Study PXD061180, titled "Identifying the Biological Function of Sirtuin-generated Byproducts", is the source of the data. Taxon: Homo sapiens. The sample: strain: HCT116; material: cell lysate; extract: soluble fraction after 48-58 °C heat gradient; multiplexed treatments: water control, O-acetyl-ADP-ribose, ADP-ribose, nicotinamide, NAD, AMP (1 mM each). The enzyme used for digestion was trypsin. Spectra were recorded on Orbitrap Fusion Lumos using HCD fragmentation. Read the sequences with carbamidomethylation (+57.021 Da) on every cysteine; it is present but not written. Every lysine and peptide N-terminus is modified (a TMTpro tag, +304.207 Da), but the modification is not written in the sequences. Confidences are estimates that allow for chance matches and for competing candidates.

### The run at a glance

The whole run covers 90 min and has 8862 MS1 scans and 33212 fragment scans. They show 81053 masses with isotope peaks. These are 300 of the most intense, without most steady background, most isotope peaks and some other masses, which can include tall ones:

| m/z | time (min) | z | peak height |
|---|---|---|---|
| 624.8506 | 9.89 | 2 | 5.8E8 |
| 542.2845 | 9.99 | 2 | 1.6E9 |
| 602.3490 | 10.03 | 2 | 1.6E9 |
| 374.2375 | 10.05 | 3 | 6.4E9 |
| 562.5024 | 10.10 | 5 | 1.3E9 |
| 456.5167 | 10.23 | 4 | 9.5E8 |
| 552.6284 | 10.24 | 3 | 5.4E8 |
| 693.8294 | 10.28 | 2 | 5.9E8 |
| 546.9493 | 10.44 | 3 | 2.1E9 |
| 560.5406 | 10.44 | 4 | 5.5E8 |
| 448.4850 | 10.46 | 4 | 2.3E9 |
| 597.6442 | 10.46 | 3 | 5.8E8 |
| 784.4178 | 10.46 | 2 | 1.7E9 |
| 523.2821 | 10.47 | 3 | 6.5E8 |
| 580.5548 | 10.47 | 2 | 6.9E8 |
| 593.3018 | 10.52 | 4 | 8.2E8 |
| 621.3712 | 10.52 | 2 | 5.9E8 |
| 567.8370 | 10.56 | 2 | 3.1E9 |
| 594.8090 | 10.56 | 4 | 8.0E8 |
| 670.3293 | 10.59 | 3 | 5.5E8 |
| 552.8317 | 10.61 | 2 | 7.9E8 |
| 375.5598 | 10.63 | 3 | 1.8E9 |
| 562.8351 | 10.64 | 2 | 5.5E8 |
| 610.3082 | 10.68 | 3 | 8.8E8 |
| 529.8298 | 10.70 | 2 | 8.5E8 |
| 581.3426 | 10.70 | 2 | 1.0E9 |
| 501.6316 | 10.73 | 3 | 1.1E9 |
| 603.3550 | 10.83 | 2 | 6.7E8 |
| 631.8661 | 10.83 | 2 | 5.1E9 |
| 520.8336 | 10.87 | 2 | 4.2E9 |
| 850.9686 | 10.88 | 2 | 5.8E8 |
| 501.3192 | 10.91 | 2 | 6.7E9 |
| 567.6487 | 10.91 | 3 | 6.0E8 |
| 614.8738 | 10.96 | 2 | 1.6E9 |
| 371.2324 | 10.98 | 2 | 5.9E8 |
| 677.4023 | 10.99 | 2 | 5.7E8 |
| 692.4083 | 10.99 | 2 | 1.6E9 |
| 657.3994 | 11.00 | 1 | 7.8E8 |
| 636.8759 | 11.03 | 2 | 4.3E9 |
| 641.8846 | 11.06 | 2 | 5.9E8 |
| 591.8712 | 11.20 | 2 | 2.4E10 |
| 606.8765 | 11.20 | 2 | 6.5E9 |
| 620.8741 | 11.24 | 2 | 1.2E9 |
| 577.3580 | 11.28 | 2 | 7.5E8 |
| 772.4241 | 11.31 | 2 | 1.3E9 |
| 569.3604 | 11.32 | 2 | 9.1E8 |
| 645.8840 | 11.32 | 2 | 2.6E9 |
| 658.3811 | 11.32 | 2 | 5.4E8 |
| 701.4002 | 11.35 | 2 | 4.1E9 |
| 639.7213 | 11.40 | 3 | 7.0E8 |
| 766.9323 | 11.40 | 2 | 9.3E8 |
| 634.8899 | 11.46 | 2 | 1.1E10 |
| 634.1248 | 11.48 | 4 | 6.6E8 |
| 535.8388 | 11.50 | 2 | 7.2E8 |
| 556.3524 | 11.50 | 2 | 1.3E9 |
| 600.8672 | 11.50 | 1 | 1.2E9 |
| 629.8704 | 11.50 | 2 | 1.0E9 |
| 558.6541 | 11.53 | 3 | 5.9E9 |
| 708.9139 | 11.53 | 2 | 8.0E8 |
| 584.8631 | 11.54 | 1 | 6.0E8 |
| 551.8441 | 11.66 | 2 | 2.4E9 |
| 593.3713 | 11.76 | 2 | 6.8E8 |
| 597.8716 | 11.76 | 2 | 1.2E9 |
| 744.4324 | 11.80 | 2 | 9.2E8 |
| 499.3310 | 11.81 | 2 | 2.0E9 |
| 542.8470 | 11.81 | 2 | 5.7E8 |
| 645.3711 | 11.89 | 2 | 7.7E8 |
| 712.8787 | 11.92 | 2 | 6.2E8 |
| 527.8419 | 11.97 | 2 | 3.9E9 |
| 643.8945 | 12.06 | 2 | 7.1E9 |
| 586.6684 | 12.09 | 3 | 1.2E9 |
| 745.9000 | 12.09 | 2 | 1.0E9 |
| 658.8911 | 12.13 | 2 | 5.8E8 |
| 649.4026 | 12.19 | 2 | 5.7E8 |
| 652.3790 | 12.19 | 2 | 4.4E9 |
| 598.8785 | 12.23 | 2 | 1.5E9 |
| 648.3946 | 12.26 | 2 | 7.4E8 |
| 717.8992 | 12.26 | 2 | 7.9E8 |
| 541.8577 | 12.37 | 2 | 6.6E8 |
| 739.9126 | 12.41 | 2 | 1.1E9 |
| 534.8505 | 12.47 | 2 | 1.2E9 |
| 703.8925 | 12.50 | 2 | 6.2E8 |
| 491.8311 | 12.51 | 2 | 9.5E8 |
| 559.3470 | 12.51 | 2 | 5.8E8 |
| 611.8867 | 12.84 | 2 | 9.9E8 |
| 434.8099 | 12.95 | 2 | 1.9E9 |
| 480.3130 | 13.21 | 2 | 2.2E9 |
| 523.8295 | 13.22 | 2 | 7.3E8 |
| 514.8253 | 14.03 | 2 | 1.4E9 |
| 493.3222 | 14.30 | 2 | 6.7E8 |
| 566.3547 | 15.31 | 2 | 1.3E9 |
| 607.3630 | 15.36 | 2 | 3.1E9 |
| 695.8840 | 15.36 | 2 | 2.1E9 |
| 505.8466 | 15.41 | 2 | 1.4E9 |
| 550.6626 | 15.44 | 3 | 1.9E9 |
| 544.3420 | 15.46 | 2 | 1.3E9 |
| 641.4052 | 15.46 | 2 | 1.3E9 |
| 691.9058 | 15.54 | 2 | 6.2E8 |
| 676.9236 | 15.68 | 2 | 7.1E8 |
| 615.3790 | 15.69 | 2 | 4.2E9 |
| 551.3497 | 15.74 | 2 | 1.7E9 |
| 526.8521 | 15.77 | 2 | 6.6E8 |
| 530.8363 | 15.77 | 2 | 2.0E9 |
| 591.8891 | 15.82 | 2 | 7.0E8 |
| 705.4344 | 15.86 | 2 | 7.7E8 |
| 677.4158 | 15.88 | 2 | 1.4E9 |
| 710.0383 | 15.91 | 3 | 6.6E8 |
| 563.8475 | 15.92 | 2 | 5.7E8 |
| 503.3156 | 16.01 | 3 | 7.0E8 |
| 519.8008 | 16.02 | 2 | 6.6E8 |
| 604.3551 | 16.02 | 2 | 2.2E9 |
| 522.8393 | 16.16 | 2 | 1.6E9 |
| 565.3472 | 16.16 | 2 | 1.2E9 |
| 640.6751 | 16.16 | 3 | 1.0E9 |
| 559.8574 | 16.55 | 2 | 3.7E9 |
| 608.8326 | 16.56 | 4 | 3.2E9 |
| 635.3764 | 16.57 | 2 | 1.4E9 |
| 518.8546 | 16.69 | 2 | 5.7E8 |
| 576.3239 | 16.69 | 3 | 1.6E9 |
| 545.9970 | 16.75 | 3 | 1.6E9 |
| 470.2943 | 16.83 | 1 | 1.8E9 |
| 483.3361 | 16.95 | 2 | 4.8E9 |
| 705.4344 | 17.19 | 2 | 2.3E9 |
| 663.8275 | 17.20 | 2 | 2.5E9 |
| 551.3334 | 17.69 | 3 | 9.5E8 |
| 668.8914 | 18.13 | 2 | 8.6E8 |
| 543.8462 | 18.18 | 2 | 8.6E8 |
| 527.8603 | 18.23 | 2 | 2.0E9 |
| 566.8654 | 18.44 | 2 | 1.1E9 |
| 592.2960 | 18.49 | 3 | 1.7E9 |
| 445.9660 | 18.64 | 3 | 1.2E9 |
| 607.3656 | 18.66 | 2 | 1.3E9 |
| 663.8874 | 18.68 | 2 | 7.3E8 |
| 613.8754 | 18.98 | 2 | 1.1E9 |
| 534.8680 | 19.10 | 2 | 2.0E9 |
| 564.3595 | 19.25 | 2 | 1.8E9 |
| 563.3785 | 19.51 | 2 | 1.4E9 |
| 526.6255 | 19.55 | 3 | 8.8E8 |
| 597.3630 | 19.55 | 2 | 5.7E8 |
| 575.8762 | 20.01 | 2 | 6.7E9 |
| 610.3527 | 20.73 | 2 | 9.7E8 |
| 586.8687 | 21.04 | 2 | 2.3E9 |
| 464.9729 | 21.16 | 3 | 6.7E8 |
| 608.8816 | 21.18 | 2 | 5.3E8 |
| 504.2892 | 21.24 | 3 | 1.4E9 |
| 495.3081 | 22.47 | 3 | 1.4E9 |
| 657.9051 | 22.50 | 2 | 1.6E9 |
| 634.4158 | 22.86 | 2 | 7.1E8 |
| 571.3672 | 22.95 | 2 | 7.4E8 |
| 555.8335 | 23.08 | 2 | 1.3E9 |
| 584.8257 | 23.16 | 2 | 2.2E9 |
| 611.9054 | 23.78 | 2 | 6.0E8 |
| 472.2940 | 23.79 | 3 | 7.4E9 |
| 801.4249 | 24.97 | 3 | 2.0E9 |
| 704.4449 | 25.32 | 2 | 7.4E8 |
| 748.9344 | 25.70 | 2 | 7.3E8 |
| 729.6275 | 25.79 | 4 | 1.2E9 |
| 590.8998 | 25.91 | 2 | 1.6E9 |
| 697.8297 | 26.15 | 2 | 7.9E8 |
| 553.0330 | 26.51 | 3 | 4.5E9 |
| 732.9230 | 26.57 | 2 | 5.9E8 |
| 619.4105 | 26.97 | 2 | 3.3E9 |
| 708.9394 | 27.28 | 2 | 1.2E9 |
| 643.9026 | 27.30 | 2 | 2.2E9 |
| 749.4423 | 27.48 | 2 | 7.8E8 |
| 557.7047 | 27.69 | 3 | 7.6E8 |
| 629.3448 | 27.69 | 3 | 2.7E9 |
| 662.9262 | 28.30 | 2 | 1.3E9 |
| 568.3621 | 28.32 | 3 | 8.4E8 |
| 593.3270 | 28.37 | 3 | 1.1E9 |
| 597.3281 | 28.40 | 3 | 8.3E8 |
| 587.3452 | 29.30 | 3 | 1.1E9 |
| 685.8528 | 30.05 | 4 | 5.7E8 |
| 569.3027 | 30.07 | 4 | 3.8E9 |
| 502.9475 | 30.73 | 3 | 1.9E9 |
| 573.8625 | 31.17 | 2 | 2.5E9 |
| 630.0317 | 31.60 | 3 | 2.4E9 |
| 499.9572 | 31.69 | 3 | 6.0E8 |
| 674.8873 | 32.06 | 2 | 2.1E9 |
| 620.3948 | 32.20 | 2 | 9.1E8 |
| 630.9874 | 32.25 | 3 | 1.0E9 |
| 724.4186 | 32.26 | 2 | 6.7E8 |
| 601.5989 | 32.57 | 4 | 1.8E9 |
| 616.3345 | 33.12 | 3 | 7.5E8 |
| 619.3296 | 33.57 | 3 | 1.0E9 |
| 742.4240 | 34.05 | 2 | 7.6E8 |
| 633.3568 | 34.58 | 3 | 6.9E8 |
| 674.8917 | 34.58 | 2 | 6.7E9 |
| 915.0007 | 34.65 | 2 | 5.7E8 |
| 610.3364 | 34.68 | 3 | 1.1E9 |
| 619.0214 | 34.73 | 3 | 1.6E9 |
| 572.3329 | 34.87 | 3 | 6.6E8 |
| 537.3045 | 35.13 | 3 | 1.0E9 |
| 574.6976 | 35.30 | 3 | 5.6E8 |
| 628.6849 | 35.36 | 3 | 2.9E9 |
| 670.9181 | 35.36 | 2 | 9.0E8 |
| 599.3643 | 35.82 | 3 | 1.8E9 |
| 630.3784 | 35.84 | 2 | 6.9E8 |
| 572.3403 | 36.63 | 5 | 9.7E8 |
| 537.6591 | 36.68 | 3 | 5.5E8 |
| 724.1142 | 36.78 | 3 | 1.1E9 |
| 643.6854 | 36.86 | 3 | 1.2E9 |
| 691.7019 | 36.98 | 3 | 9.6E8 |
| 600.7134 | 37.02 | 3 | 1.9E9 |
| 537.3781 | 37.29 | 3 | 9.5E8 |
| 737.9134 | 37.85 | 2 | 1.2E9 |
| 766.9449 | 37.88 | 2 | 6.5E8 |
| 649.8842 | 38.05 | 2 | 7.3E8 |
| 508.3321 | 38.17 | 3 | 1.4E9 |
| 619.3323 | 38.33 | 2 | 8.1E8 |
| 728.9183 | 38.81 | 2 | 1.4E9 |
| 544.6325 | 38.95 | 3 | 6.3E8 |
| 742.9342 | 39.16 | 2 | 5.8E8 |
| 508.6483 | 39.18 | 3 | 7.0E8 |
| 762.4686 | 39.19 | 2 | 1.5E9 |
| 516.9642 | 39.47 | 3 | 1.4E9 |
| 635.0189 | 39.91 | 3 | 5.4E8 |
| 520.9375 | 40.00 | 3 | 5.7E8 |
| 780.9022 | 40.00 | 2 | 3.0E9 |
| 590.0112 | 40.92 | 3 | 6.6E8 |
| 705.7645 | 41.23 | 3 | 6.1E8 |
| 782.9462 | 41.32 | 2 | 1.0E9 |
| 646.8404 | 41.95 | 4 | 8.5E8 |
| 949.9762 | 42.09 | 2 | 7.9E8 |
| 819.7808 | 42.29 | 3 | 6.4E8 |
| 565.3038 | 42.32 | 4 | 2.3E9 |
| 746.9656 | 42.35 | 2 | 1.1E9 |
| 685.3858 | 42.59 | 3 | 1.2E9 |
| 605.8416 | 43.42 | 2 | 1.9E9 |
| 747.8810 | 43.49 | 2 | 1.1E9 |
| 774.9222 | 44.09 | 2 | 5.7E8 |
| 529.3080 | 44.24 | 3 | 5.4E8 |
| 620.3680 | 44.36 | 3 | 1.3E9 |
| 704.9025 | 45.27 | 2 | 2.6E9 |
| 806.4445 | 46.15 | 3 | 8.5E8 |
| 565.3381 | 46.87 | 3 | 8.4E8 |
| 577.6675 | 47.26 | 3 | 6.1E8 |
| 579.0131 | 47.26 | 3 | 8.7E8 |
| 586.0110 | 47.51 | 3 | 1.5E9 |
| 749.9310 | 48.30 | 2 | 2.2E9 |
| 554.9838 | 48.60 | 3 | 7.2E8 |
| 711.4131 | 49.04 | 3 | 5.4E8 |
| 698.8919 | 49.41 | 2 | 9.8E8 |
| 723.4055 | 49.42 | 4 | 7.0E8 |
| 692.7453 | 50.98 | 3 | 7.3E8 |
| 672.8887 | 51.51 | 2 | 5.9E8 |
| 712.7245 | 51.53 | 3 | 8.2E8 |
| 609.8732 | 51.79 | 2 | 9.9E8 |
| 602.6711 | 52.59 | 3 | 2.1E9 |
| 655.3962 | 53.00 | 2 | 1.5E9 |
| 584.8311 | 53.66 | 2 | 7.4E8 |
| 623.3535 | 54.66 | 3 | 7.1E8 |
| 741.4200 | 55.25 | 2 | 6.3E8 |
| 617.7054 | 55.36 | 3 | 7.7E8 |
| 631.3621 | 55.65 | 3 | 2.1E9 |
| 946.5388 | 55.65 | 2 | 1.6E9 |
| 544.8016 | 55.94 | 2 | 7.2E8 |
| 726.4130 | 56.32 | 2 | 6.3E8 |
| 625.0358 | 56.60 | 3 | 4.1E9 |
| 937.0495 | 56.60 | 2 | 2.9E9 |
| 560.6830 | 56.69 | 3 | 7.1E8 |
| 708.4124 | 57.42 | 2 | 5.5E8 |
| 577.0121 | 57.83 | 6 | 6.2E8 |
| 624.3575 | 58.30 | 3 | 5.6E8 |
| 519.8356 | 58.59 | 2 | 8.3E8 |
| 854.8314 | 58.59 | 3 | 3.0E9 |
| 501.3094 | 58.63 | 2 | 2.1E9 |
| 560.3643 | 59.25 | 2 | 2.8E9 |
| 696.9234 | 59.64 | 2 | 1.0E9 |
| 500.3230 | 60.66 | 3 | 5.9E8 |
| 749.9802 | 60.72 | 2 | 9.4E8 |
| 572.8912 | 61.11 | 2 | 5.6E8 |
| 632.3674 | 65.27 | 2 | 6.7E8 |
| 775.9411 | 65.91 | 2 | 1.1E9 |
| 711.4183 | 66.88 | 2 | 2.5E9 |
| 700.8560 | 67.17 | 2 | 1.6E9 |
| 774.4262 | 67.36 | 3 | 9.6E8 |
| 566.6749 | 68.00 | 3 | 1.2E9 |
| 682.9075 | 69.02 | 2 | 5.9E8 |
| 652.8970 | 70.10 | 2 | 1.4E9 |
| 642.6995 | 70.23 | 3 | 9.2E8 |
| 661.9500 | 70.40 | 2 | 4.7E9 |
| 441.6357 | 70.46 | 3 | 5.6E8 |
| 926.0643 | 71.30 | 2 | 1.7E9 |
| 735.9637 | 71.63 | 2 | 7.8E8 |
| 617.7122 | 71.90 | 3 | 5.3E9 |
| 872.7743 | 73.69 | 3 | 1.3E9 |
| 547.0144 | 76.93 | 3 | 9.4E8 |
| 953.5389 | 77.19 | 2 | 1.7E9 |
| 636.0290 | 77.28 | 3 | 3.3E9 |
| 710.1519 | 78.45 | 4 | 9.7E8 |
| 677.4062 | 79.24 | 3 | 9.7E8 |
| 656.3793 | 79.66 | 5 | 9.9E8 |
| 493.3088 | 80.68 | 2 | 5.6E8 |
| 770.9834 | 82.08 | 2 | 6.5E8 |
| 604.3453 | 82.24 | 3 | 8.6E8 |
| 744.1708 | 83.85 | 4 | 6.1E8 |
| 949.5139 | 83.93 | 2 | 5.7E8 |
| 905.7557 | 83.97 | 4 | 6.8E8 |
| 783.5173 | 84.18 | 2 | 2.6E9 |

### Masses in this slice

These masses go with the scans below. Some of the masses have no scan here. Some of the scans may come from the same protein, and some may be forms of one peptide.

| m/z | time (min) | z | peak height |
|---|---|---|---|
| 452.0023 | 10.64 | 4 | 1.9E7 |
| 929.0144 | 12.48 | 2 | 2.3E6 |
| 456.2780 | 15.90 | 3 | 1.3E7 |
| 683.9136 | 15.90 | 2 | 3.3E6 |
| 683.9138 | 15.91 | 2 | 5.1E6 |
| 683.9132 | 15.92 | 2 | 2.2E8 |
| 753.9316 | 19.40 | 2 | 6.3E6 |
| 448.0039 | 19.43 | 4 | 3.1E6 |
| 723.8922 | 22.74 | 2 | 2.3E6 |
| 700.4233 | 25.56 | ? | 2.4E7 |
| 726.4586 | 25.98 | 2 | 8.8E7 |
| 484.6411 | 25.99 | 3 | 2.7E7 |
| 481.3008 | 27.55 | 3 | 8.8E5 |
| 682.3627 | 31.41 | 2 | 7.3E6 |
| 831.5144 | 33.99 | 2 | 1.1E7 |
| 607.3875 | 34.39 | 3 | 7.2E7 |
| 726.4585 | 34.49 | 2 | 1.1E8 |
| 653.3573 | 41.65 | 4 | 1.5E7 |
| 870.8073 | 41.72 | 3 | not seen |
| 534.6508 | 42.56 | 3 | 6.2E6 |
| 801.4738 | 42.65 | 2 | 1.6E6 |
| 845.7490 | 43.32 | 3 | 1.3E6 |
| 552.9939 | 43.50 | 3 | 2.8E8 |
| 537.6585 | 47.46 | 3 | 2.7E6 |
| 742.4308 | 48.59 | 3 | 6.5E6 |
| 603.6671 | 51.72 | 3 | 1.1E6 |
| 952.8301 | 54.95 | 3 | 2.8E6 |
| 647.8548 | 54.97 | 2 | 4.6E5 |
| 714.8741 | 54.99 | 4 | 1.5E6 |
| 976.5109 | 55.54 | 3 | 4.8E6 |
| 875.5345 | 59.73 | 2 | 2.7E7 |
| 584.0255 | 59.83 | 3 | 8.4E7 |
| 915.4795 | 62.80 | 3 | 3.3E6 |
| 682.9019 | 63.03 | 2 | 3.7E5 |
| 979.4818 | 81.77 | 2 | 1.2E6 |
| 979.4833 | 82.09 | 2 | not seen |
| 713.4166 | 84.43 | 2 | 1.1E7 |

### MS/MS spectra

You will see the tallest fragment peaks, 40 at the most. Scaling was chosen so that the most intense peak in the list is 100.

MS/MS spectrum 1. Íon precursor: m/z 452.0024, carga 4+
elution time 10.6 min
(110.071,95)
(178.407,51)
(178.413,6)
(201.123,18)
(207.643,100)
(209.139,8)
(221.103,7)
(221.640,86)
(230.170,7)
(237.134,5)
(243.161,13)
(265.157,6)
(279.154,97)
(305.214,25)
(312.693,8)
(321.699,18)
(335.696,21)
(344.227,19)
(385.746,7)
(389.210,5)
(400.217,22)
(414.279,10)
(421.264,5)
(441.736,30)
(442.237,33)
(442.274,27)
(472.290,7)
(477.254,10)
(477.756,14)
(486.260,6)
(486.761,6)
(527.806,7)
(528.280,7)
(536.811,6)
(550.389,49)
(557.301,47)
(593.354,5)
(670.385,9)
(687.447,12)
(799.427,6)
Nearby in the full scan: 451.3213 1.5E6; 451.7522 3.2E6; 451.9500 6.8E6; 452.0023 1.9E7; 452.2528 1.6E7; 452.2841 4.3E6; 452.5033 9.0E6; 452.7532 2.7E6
Fragment annotation:
y2	550.389
y3	687.447
y3(2+)	344.227
b1	442.274
b1(2+)	221.640
b2	557.301
b2(2+)	279.154
b3	670.385
b3(2+)	335.696
b4	799.427
b4(2+)	400.217
b6(2+)	486.260
b5-H2O(2+)	441.736
b6-H2O(2+)	477.254
a1	414.279
internal HV-CO	209.139
internal HV	237.134
imm. H	110.071
tag ion	305.214
b5-H2O(2+)+i	442.237
b6(2+)+i	486.761
Peptide call: HDLETAM(ox)HVK
Chance of being right: 0.99

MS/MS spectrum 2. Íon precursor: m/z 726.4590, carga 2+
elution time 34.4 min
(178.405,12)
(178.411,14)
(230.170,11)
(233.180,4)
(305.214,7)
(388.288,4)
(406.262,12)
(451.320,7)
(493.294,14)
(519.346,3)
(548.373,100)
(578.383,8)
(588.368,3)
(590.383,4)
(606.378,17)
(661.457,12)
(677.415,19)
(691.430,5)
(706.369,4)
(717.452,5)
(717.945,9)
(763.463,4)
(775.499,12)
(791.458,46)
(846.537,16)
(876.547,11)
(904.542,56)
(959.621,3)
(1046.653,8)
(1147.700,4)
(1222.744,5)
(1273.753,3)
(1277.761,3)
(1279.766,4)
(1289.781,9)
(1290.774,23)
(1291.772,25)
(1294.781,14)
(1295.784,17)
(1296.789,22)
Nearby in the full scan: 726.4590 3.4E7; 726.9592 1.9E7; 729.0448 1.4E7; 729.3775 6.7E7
Fragment annotation:
y1	451.320
y2	548.373
y3	661.457
y4	775.499
y5	846.537
y6	959.621
y7	1046.653
b1	406.262
b2	493.294
b3	606.378
b4	677.415
b5	791.458
b6	904.542
b3-H2O	588.368
a3	578.383
a5	763.463
a6	876.547
prec-H2O(2+)	717.452
prec-NH3(2+)	717.945
tag ion	305.214
Peptide call: TSIANLPK
Chance of being right: 0.99

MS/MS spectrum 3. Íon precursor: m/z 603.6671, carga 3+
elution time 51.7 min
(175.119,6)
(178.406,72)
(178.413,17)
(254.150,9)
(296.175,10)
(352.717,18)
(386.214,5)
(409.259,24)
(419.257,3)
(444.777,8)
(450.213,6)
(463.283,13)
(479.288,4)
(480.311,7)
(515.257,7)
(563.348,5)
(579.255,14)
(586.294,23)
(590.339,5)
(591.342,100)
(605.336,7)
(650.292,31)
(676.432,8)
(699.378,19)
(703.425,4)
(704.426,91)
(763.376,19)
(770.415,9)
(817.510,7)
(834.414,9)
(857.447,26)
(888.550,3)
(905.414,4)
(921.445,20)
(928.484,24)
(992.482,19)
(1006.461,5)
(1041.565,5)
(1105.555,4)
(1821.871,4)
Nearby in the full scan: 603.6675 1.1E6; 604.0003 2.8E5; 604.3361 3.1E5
Fragment annotation:
y1	175.119
y3	450.213
y4	579.255
y5	650.292
y6	763.376
y7	834.414
y8	921.445
y9	992.482
b2	463.283
b3	591.342
b4	704.426
b5	817.510
b6	888.550
y3-CH4SO	386.214
y4-CH4SO	515.257
y5-CH4SO	586.294
y6-CH4SO	699.378
y7-CH4SO	770.415
y8-CH4SO	857.447
y9-CH4SO	928.484
y10-CH4SO	1041.565
a3	563.348
a4	676.432
Peptide call: SAQILASALAEM(ox)QR
Chance of being right: 0.99

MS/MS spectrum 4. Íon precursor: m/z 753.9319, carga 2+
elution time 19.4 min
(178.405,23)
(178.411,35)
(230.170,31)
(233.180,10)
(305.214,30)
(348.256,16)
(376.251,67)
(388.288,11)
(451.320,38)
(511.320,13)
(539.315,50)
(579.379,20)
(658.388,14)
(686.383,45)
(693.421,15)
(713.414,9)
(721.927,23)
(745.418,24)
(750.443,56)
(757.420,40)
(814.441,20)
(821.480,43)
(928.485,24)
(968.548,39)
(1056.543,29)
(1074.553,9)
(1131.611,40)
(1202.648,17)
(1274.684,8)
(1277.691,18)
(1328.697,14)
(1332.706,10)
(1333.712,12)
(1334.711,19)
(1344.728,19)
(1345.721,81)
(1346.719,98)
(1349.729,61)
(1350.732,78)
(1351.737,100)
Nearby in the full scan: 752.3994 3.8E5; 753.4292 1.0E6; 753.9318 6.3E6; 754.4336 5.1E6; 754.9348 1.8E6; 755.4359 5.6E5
Fragment annotation:
y1	451.320
y2	579.379
y3	693.421
y4	750.443
y5	821.480
y6	968.548
y7	1131.611
b1	376.251
b2	539.315
b3	686.383
b4	757.420
b5	814.441
b6	928.485
b7	1056.543
a1	348.256
a2	511.320
a3	658.388
prec-NH3(2+)	745.418
tag ion	305.214
Peptide call: AYFAGNQK
Chance of being right: 0.99

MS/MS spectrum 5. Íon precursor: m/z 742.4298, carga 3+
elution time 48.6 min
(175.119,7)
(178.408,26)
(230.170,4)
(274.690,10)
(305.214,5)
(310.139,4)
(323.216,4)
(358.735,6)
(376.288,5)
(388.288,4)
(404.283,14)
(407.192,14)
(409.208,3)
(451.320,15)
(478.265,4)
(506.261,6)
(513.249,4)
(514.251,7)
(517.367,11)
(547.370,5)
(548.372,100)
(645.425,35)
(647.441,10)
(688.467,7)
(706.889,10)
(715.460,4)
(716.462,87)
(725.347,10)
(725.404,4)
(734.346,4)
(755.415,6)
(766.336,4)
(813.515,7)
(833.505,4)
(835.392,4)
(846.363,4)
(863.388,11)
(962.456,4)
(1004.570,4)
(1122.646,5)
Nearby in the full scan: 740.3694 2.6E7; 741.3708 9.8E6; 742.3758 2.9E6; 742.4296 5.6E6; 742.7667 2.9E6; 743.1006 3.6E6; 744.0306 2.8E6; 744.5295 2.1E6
Fragment annotation:
y1	451.320
y2	548.372
y2(2+)	274.690
y3	647.441
y5	833.505
y7	1004.570
y11(2+)	706.889
y12(2+)	755.415
b1	404.283
b2	517.367
b3	645.425
b4	716.462
b5	813.515
b8	1122.646
a1	376.288
a4	688.467
internal PPD	310.139
internal PPPD	407.192
internal PPDV	409.208
internal PPPDV	506.261
tag ion	305.214
Peptide call: VLQAPPPDVGNGEVPK
Chance of being right: 0.99

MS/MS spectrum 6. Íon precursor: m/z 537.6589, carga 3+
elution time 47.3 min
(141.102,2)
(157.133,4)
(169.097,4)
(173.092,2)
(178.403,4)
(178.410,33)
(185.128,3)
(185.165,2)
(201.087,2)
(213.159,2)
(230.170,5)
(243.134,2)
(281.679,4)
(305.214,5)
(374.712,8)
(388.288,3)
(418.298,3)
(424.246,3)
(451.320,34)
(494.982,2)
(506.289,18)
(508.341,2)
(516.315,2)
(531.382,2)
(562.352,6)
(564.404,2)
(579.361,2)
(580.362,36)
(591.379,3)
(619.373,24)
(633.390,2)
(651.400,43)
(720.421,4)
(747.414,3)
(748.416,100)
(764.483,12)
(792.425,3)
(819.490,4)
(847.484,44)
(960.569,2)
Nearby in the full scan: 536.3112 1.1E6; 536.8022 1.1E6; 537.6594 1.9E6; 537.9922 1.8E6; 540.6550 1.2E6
Fragment annotation:
y1	451.320
y2	580.362
y3	651.400
y4	764.483
b3	506.289
b4	619.373
b5	748.416
b6	847.484
b7	960.569
y2-H2O	562.352
y2-H2O(2+)	281.679
y3-H2O	633.390
a4	591.379
a5	720.421
a6	819.490
internal LA-CO	157.133
internal AE-CO	173.092
internal LA	185.128
internal VL-CO	185.165
internal AE	201.087
internal VL	213.159
internal LE	243.134
tag ion	305.214
Peptide call: SGGLEVLAEK
Chance of being right: 0.99

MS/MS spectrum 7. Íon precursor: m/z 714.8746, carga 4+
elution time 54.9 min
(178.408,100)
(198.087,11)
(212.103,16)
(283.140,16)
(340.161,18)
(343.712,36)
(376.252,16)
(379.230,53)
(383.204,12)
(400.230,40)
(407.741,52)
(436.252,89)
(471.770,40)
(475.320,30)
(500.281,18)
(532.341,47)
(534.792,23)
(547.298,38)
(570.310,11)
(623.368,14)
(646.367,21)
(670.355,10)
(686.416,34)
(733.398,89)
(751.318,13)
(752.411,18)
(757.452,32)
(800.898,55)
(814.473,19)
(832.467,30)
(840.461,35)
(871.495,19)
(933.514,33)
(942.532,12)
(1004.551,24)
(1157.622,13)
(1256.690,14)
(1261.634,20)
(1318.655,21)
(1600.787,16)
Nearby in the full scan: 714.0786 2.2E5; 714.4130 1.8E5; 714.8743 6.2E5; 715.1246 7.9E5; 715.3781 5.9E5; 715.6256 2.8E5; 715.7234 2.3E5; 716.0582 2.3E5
Fragment annotation:
y4	400.230
y5	547.298
y6	646.367
y7	733.398
y8	832.467
y9	933.514
y10	1004.551
y12	1261.634
y13	1318.655
y17	1600.787
y17(2+)	800.898
b1	376.252
b2	475.320
b3	532.341
b5	686.416
b6	757.452
b7	814.473
b8	871.495
b9	942.532
b12	1157.622
b13	1256.690
y4-NH3	383.204
internal GPG	212.103
internal GPGA	283.140
internal PGAGG	340.161
Peptide call: AVGPGAGGAGSAVPGGAGPCATVSVFPGAR
Chance of being right: 0.99

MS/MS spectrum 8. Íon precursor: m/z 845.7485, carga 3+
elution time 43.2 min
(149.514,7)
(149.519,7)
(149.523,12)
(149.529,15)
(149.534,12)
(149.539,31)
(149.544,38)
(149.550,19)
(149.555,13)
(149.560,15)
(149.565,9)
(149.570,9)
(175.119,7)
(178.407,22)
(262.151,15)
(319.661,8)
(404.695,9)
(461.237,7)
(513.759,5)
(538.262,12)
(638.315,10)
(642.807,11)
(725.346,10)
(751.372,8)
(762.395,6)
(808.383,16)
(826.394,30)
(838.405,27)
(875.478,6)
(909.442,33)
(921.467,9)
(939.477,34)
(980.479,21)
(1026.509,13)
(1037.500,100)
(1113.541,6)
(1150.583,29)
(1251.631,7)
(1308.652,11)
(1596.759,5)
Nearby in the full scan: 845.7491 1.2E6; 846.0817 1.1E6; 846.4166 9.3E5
Fragment annotation:
y1	175.119
y2	262.151
y4	538.262
y6	751.372
y7	838.405
y8	909.442
y9	980.479
y10	1037.500
y11	1150.583
y12	1251.631
y13	1308.652
y16	1596.759
b3	638.315
b4	725.346
b5	826.394
b6	939.477
b7	1026.509
b8	1113.541
b5-CH4SO	762.395
b5-H2O	808.383
b6-CH4SO	875.478
b6-H2O	921.467
Peptide call: M(ox)EGSTISSNGTLGAASNVFESR
Chance of being right: 0.99

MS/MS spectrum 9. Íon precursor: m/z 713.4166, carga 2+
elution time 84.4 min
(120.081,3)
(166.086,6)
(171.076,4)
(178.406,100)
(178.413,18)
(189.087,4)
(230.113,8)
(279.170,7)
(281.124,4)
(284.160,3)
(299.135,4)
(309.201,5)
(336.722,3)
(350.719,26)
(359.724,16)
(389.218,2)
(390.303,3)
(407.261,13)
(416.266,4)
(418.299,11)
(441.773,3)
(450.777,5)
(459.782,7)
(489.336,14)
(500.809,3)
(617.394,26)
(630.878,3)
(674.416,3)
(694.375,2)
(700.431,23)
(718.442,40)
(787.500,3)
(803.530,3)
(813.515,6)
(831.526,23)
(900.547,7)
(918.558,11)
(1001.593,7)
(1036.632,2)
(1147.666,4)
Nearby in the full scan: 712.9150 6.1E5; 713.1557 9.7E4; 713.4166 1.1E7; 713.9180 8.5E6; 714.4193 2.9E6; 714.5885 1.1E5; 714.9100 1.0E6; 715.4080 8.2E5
Fragment annotation:
y1	166.086
y2	279.170
b1	418.299
b2	489.336
b3	617.394
b4	718.442
b5	831.526
b6	918.558
b8	1147.666
y3-H2O	389.218
b4-H2O	700.431
b5-H2O	813.515
b6-H2O	900.547
b7-H2O	1001.593
a1	390.303
a5	803.530
internal ST-H2O	171.076
internal ST	189.087
internal QT	230.113
imm. F	120.081
Peptide call: LAQTLSTQLF
Chance of being right: 0.99

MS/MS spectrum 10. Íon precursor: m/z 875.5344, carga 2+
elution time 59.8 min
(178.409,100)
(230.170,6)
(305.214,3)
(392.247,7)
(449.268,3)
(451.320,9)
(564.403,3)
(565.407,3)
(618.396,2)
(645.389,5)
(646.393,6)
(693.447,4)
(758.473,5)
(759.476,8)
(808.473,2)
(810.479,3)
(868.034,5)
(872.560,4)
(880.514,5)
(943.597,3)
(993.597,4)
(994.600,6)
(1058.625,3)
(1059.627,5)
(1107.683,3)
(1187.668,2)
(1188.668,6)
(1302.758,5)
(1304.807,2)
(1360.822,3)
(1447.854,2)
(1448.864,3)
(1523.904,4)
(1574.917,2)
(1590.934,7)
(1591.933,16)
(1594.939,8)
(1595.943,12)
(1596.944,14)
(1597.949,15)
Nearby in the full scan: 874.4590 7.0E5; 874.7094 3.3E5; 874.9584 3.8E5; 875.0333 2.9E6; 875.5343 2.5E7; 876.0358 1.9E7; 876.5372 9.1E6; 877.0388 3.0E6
Fragment annotation:
y1	451.320
y2	564.403
y3	693.447
y4	808.473
b1	392.247
b2	449.268
b4	645.389
b5	758.473
tag ion	305.214
Peptide call: SGPVILADEIK
Chance of being right: 0.90

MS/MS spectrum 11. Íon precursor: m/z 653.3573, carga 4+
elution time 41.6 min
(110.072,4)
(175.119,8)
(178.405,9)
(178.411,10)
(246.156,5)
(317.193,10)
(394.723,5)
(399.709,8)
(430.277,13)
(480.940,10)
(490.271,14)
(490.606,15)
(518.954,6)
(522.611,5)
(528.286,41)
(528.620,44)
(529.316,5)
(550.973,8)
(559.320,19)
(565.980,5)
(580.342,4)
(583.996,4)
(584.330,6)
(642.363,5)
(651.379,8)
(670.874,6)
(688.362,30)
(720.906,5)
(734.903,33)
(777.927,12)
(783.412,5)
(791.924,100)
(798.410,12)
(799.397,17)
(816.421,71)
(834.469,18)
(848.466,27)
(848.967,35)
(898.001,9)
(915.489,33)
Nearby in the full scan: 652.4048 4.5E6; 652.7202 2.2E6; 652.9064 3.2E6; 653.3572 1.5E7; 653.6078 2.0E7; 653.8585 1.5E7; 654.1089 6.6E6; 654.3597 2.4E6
Fragment annotation:
y1	175.119
y2	246.156
y3	317.193
y4	430.277
y5	559.320
y6	688.362
y7	816.421
y8	915.489
b3	580.342
b4	651.379
b5(2+)	394.723
b7(2+)	529.316
b9(2+)	642.363
b10(2+)	670.874
b11(2+)	734.903
b11(3+)	490.271
b12(2+)	791.924
b12(3+)	528.286
b13(2+)	848.466
b13(3+)	565.980
b14(2+)	898.001
y7-H2O	798.410
y7-NH3	799.397
y7-H2O(2+)	399.709
b12-NH3(2+)	783.412
imm. H	110.072
b11(3+)+i	490.606
b12(3+)+i	528.620
b13(2+)+i	848.967
Peptide call: FAGAHLRPEGQNLVQEELAAR
Chance of being right: 0.99

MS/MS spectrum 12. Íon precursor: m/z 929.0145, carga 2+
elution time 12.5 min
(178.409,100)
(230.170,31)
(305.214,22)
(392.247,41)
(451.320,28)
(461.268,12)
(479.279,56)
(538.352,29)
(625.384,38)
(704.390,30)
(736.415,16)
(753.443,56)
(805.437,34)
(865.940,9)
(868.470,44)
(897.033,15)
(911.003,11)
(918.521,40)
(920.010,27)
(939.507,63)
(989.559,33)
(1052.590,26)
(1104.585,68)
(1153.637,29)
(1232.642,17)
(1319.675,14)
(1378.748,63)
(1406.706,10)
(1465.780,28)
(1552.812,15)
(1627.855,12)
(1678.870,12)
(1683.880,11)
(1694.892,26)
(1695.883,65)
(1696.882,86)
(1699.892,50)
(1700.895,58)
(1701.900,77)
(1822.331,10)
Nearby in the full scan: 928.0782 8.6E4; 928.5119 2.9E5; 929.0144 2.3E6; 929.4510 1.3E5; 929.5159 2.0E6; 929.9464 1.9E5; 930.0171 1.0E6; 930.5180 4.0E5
Fragment annotation:
y1	451.320
y2	538.352
y3	625.384
y4	753.443
y5	868.470
y6	939.507
y7	1052.590
y8	1153.637
y10	1378.748
y11	1465.780
b1	392.247
b2	479.279
b4	704.390
b5	805.437
b6	918.521
b7	989.559
b8	1104.585
b9	1232.642
b10	1319.675
b11	1406.706
y4-NH3	736.415
b2-H2O	461.268
prec-H2O(2+)	920.010
tag ion	305.214
Peptide call: SSPQTLADQSSK
Chance of being right: 0.99

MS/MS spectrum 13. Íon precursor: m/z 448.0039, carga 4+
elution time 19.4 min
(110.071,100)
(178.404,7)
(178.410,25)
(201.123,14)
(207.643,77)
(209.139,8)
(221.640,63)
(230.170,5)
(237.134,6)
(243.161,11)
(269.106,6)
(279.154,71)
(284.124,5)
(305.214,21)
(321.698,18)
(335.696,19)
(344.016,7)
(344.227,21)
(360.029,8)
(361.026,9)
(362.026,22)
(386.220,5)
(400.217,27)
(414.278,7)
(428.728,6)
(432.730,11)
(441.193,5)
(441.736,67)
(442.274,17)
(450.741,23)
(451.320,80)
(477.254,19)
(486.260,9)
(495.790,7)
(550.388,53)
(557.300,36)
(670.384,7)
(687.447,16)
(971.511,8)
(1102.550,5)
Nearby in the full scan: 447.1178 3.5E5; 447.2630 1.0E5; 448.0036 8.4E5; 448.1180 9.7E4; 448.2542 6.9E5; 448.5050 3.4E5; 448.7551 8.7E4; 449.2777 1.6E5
Against scan 1, the neutral mass is about 15.99 Da lighter. The peaks in common include scan 1's b2(2+), b3, b3(2+), b4(2+), b6(2+), y2, y3 and y3(2+).
Fragment annotation:
y1	451.320
y2	550.388
y3	687.447
y3(2+)	344.227
y6(2+)	495.790
b1	442.274
b1(2+)	221.640
b2	557.300
b2(2+)	279.154
b3	670.384
b3(2+)	335.696
b4(2+)	400.217
b5(2+)	450.741
b6	971.511
b6(2+)	486.260
b7	1102.550
b5-H2O(2+)	441.736
b6-H2O(2+)	477.254
a1	414.278
internal HV-CO	209.139
internal HV	237.134
internal MH	269.106
internal TAMH	441.193
imm. H	110.071
tag ion	305.214
Peptide call: HDLETAMHVK
Chance of being right: 0.99

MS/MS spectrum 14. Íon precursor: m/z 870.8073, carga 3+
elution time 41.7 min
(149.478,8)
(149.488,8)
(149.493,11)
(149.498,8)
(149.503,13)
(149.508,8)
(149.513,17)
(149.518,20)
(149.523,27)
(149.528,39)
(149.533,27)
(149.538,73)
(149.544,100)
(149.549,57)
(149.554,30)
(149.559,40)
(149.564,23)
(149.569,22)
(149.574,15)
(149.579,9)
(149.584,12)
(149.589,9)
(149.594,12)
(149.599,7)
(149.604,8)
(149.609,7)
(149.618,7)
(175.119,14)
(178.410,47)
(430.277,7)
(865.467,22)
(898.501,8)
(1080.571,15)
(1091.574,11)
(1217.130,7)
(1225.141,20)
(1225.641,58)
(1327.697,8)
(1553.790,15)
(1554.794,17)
Fragment annotation:
y1	175.119
y4	430.277
y12	1327.697
y14	1553.790
y14+i	1554.794
Peptide call: FAGAHLRPEGQNLVQEELAAR
Chance of being right: 0.60
Lower-ranked matches: other 0.40

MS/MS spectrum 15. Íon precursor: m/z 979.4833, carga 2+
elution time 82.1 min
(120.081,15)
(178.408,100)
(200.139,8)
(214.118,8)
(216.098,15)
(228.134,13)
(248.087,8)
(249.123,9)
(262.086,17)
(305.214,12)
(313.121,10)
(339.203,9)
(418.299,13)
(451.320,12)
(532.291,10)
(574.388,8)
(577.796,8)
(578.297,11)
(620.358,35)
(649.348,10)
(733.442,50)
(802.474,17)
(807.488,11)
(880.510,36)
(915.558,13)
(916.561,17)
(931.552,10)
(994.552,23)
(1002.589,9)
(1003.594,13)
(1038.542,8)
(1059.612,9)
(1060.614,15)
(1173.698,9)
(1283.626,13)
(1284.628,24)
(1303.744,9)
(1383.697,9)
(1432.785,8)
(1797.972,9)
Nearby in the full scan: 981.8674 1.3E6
Fragment annotation:
y2	248.087
b3	620.358
b4	733.442
b5	880.510
b6	994.552
b8	1283.626
imm. F	120.081
tag ion	305.214
Peptide call: SLDLFNCEVTNLND
Chance of being right: 0.75
Lower-ranked matches: other 0.25

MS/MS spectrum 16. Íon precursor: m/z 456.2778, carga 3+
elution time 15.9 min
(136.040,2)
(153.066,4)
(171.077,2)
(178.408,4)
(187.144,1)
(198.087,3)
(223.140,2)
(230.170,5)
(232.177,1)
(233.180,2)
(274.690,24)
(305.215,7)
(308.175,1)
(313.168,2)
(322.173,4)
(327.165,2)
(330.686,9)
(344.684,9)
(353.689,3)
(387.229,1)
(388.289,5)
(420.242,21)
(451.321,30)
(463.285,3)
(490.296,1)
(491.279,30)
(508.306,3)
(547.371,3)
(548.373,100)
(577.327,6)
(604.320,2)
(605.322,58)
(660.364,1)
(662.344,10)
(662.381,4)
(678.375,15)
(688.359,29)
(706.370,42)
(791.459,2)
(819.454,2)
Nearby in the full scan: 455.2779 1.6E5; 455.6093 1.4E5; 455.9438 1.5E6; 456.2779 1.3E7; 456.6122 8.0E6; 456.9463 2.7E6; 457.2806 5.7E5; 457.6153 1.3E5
Fragment annotation:
y1	451.321
y2	548.373
y2(2+)	274.690
b1	420.242
b2	491.279
b3	605.322
b4	706.370
b5	819.454
b4-H2O	688.359
a2	463.285
a3	577.327
a4	678.375
a5	791.459
tag ion	305.215
Peptide call: DANTLPK
Chance of being right: 0.98

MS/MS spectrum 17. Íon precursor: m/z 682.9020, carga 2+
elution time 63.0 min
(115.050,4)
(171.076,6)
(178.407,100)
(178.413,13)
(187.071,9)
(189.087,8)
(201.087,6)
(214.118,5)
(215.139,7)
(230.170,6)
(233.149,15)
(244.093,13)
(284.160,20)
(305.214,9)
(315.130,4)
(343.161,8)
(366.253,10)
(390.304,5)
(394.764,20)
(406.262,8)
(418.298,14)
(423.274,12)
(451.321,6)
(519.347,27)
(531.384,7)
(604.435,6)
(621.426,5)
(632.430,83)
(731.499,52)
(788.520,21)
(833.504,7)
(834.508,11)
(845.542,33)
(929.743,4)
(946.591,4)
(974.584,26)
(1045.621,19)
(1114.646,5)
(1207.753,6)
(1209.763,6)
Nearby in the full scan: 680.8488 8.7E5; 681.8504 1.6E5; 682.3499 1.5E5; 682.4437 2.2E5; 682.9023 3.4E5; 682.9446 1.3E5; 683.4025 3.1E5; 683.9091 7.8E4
Fragment annotation:
y2	233.149
b1	406.262
b2	519.347
b3	632.430
b4	731.499
b5	788.520
b6	845.542
b7	974.584
b8	1045.621
y2-H2O	215.139
b9-H2O	1114.646
a3	604.435
a7	946.591
internal GG	115.050
internal ST-H2O	171.076
internal GE	187.071
internal ST	189.087
internal EA	201.087
internal VGG	214.118
internal GGE	244.093
internal GGEA	315.130
internal VGGE	343.161
tag ion	305.214
Peptide call: TLIVGGEASTL
Chance of being right: 0.99

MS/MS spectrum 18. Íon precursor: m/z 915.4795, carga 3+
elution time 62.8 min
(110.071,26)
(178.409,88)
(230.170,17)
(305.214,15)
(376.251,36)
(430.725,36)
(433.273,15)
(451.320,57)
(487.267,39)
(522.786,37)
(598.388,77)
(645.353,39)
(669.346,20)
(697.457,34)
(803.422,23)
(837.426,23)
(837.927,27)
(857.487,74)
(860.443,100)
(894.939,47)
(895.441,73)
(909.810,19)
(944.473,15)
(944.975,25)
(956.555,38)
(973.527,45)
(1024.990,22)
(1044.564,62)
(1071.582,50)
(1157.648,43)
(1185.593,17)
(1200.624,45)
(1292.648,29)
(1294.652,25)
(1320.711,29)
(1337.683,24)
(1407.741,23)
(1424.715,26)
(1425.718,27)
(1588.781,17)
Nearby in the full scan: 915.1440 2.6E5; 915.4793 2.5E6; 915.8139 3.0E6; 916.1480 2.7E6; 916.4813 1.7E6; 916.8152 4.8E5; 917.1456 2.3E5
Fragment annotation:
y1	451.320
y2	598.388
y3	697.457
y4	857.487
y5	956.555
y6	1071.582
y7	1200.624
y8	1337.683
y8(2+)	669.346
y9	1424.715
b1	376.251
b2	433.273
b4	645.353
b6	803.422
b7	860.443
b8	973.527
b9	1044.564
b10	1157.648
b11	1320.711
b12	1407.741
b14(2+)	837.426
b15(2+)	894.939
b16(2+)	944.473
prec-NH3(3+)	909.810
imm. H	110.071
tag ion	305.214
b14(2+)+i	837.927
b15(2+)+i	895.441
b16(2+)+i	944.975
y9+i	1425.718
Peptide call: AGPDSAGIALYSHEDVCVFK
Chance of being right: 0.99

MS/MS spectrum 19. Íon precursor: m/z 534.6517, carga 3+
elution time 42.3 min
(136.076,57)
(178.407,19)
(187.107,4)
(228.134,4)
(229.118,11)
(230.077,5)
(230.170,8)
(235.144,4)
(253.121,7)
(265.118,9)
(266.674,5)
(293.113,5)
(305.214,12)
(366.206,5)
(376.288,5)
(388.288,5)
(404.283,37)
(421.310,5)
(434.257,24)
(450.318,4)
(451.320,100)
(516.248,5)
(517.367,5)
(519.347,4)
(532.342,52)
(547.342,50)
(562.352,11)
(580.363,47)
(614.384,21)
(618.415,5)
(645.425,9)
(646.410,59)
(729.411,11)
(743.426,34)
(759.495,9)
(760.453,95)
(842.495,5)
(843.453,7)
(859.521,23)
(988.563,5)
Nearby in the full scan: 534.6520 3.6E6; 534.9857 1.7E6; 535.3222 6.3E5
Fragment annotation:
y1	451.320
y2	580.363
y3	743.426
y4	842.495
b1	404.283
b2	532.342
b3	645.425
b4	760.453
b5	859.521
y2-H2O	562.352
a1	376.288
internal ID	229.118
internal YE-CO	265.118
internal YE	293.113
imm. Y	136.076
tag ion	305.214
Peptide call: VQIDVYEK
Chance of being right: 0.99

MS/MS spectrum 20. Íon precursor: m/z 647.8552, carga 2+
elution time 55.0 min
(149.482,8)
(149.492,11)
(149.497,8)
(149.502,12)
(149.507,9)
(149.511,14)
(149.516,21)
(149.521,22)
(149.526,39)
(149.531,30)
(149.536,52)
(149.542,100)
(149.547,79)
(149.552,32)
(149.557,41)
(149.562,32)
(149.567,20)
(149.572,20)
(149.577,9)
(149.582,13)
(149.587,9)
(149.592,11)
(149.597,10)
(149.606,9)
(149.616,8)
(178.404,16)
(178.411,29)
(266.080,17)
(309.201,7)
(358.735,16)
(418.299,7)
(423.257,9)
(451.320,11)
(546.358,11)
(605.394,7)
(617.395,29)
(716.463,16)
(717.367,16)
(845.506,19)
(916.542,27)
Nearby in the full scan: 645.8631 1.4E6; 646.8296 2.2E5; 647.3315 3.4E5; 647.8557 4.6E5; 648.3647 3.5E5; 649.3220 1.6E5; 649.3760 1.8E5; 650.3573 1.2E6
Fragment annotation:
y2	266.080
b1	418.299
b2	546.358
b3	617.395
b4	716.463
b5	845.506
b6	916.542
Peptide call: LQAVEALCS
Chance of being right: 0.90

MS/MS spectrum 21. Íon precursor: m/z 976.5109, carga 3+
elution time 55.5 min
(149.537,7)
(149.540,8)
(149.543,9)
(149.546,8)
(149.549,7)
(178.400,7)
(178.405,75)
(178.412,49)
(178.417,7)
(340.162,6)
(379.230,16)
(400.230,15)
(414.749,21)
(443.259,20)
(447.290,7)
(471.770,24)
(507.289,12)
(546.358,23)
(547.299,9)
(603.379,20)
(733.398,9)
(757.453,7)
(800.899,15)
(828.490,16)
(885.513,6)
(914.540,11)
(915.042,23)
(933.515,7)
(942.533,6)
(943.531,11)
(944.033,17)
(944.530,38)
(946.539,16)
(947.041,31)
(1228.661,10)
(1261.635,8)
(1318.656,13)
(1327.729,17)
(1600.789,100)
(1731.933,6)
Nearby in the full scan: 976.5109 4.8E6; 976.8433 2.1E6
Compared with scan 7, this peptide measures about 71.04 Da heavier. The peaks in common include that scan's y4, y5, y7, y9, y12, y13, y17 and y17(2+). Moved by the same mass: scan 7's b1 to 447.290 (b2 here), b2 to 546.358 (b3 here), b3 to 603.379 (b4 here), b5 to 757.453 (b6 here), b6 to 828.490 (b7 here).
Fragment annotation:
y4	400.230
y5	547.299
y7	733.398
y9	933.515
y12	1261.635
y13	1318.656
y17	1600.789
y17(2+)	800.899
b2	447.290
b3	546.358
b4	603.379
b6	757.453
b7	828.490
b8	885.513
b9	942.533
b13	1228.661
b14	1327.729
a9	914.540
internal PGAGG	340.162
Peptide call: AAVGPGAGGAGSAVPGGAGPCATVSVFPGAR
Chance of being right: 0.99

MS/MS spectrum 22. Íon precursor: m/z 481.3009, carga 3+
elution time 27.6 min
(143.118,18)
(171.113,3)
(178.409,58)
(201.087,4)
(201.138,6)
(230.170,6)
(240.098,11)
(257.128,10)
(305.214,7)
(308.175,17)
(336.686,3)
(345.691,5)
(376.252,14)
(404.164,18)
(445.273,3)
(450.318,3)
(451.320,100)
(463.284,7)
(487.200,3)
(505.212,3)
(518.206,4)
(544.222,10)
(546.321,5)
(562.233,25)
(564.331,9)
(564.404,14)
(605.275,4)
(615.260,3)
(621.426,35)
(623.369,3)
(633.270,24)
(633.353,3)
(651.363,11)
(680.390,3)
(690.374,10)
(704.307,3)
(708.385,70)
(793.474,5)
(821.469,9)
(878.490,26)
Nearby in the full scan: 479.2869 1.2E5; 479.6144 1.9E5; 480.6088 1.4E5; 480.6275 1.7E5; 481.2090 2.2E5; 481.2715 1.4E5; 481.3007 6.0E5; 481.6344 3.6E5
Fragment annotation:
y1	451.320
y2	564.404
y3	621.426
b1	376.252
b2	463.284
b3	564.331
b4	651.363
b5	708.385
b6	821.469
b7	878.490
b2-H2O	445.273
b3-H2O	546.321
b4-H2O	633.353
b5-H2O	690.374
a4	623.369
a5	680.390
a6	793.474
internal GL-CO	143.118
internal GL	171.113
tag ion	305.214
Peptide call: ASTSGLGIK
Chance of being right: 0.99

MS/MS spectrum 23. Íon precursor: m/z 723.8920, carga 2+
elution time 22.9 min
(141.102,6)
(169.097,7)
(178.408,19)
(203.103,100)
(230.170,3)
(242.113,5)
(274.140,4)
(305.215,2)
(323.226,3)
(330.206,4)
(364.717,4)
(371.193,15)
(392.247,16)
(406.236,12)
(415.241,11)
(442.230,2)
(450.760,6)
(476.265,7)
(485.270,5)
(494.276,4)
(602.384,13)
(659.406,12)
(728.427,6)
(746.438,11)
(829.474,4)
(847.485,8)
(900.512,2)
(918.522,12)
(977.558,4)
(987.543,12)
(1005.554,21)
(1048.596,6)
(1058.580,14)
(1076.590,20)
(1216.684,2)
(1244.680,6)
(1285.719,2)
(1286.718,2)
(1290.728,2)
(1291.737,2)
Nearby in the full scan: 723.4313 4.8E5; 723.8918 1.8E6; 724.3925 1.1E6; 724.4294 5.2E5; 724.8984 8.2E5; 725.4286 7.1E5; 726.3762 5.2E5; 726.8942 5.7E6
Fragment annotation:
y2	203.103
y3	274.140
y4	371.193
y5	442.230
b1	392.247
b3	602.384
b4	659.406
b5	746.438
b6	847.485
b7	918.522
b8	1005.554
b9	1076.590
b11	1244.680
b5-H2O	728.427
b6-H2O	829.474
b7-H2O	900.512
b8-H2O	987.543
b9-H2O	1058.580
a8	977.558
a9	1048.596
a11	1216.684
internal AP-CO	141.102
internal AP	169.097
tag ion	305.215
Peptide call: SPLGSTASAPAPS
Chance of being right: 0.99

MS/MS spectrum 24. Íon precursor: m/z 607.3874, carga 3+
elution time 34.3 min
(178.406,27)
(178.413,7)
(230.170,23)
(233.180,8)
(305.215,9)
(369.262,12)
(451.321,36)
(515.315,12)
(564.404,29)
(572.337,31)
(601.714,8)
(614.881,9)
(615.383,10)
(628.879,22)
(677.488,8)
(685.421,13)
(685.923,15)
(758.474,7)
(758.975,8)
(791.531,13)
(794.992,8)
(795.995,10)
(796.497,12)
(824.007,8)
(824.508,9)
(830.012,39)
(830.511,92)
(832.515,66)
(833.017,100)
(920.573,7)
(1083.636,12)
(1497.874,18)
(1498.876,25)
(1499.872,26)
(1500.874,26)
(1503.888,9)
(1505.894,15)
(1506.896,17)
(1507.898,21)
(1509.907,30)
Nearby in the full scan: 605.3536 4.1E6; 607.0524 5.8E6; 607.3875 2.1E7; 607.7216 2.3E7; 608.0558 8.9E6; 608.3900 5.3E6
Fragment annotation:
y1	451.321
y2	564.404
y3	677.488
y4	791.531
y5	920.573
y6	1083.636
b1(2+)	369.262
b3(2+)	515.315
b4(2+)	572.337
b5(2+)	628.879
b6(2+)	685.421
prec-NH3(3+)	601.714
tag ion	305.215
b6(2+)+i	685.923
Peptide call: KYENILK
Chance of being right: 0.99

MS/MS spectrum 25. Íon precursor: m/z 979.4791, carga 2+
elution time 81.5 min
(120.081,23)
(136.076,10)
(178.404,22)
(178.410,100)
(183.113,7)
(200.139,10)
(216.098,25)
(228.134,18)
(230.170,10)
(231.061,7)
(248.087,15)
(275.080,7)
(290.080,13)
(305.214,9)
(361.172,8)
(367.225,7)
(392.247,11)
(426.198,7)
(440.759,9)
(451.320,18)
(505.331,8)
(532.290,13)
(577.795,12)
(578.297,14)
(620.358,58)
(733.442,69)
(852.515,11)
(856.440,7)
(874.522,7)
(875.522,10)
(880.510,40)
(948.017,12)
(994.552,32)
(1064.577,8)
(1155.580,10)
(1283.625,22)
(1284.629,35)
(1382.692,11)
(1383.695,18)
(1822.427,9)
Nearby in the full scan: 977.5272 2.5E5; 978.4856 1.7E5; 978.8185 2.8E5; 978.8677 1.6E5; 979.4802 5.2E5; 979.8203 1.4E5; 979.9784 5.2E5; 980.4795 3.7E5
Fragment annotation:
y2	248.087
y3	361.172
b1	392.247
b2	505.331
b3	620.358
b4	733.442
b5	880.510
b6	994.552
b8	1283.625
b9	1382.692
y2-NH3	231.061
a5	852.515
internal NL-CO	200.139
internal TN	216.098
internal NL	228.134
internal NC	275.080
internal CE	290.080
imm. F	120.081
tag ion	305.214
b9+i	1383.695
Peptide call: SLDLFNCEVTNLND
Chance of being right: 0.99

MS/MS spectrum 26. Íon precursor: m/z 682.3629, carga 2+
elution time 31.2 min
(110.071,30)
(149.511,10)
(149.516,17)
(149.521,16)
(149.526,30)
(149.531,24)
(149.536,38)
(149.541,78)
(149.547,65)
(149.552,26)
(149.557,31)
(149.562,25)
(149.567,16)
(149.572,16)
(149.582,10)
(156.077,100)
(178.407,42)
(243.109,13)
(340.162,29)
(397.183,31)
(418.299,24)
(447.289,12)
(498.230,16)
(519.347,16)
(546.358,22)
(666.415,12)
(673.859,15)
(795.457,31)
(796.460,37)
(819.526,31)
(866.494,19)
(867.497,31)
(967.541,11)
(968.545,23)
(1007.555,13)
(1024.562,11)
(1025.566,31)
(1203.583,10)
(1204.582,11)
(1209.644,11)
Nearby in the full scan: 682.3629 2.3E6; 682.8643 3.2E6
Fragment annotation:
y1	156.077
y2	243.109
y3	340.162
y4	397.183
y5	498.230
b1	418.299
b2	519.347
b3	666.415
b4	795.457
b5	866.494
b6	967.541
b7	1024.562
imm. H	110.071
Peptide call: LTFEATGPSH
Chance of being right: 0.99

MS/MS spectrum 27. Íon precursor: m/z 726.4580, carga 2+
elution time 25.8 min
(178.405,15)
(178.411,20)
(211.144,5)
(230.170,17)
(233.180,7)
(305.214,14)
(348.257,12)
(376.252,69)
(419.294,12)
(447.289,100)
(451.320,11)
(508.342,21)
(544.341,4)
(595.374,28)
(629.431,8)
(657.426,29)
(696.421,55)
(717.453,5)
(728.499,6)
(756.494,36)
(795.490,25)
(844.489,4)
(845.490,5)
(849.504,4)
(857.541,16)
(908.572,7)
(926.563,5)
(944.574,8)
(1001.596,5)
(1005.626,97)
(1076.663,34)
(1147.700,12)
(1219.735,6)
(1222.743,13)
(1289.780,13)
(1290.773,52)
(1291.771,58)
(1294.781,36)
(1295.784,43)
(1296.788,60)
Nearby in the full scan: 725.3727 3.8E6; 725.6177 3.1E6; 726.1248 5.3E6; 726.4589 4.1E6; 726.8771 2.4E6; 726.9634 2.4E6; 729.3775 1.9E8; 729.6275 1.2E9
Fragment annotation:
y1	451.320
y2	508.342
y3	595.374
y4	696.421
y5	795.490
y6	908.572
y7	1005.626
y8	1076.663
b1	376.252
b2	447.289
b3	544.341
b4	657.426
b5	756.494
b6	857.541
b7	944.574
b8	1001.596
b7-H2O	926.563
a1	348.257
a2	419.294
a4	629.431
a5	728.499
prec-H2O(2+)	717.453
internal PL	211.144
tag ion	305.214
Peptide call: AAPLVTSGK
Chance of being right: 0.99

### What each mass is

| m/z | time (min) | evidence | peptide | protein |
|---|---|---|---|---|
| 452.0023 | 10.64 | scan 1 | HDLETAM(ox)HVK | CLIP2 |
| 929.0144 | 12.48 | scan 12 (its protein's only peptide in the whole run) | SSPQTLADQSSK | ACSL3 (rests on one peptide) |
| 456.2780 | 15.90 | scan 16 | DANTLPK | ARFIP1 |
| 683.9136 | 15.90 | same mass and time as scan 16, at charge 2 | DANTLPK | ARFIP1 |
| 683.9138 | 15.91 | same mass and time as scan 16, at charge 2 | DANTLPK | ARFIP1 |
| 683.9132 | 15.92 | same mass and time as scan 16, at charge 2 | DANTLPK | ARFIP1 |
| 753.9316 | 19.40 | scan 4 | AYFAGNQK | ARFIP1 (or a close relative) |
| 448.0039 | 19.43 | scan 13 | HDLETAMHVK | CLIP2 |
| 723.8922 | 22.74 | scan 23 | SPLGSTASAPAPS | SETDB1 |
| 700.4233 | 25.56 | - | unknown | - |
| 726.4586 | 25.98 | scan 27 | AAPLVTSGK | UBAP2 |
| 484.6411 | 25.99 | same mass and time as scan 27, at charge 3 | AAPLVTSGK | UBAP2 |
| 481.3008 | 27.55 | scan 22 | ASTSGLGIK | SETDB1 |
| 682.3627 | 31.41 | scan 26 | LTFEATGPSH | ERMP1 |
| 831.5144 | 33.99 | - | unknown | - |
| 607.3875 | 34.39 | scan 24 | KYENILK | ARFIP1 |
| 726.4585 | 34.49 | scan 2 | TSIANLPK | ANP32A (or a close relative) |
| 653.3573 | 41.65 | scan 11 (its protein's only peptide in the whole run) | FAGAHLRPEGQNLVQEELAAR | DUS3L (rests on one peptide) |
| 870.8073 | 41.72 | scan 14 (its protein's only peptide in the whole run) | FAGAHLRPEGQNLVQEELAAR (uncertain) | DUS3L, if the peptide is right (rests on one peptide) |
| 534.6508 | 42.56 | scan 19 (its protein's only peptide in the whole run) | VQIDVYEK | PCYOX1L (rests on one peptide) |
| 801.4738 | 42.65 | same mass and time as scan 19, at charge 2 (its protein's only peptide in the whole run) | VQIDVYEK | PCYOX1L (rests on one peptide) |
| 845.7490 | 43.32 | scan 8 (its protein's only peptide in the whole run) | M(ox)EGSTISSNGTLGAASNVFESR | MACF1 (rests on one peptide) |
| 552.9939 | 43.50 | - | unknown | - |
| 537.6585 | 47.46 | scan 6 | SGGLEVLAEK | ANP32A (or a close relative) |
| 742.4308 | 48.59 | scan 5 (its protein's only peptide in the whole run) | VLQAPPPDVGNGEVPK | RSF1 (rests on one peptide) |
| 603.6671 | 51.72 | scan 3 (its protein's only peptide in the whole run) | SAQILASALAEM(ox)QR | MMP15 (rests on one peptide) |
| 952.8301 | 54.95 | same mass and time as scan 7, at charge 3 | AVGPGAGGAGSAVPGGAGPCATVSVFPGAR | CARM1 |
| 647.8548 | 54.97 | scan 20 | LQAVEALCS | CLIP2 |
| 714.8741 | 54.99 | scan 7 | AVGPGAGGAGSAVPGGAGPCATVSVFPGAR | CARM1 |
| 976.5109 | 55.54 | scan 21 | AAVGPGAGGAGSAVPGGAGPCATVSVFPGAR | CARM1 |
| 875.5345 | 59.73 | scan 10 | SGPVILADEIK | ARFIP1 |
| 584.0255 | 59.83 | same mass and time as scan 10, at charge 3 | SGPVILADEIK | ARFIP1 |
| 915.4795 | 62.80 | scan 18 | AGPDSAGIALYSHEDVCVFK | CARM1 |
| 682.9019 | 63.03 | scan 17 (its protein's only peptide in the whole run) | TLIVGGEASTL | TLE1 (or a close relative) (rests on one peptide) |
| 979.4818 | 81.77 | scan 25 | SLDLFNCEVTNLND | ANP32A (or a close relative) |
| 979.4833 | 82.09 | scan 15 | SLDLFNCEVTNLND (uncertain) | ANP32A (or a close relative), if the peptide is right |
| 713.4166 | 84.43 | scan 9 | LAQTLSTQLF | ARFIP1 |

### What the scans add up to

- Scans 1, 13 and 20: 2 peptides of CAP-Gly domain-containing linker protein 2 (CLIP2, Q9UDT6). These scans cover residues 671-680 and 794-802 of its 1046 residues.
- Scans 2, 6 and 25: 3 peptides of Acidic leucine-rich nuclear phosphoprotein 32 family member A (ANP32A, P39687). These scans cover residues 55-62, 77-86 and 117-130 of its 249 residues. Each could also come from a close relative. Scan 15 may belong here too.
- Scans 4, 9, 10, 16 and 24: 5 peptides of Arfaptin-1 (ARFIP1, P53367). These scans cover residues 108-118, 171-187, 283-289 and 339-346 of its 373 residues. 1 of the peptides could also come from a close relative.
- Scans 7, 18 and 21: 3 peptides of Histone-arginine methyltransferase CARM1 (CARM1, Q86X55). These scans cover residues 6-36 and 62-81 of its 608 residues.
- Scans 22 and 23: 2 peptides of Histone-lysine N-methyltransferase SETDB1 (SETDB1, Q15047). These scans cover residues 528-540 and 1024-1032 of its 1291 residues.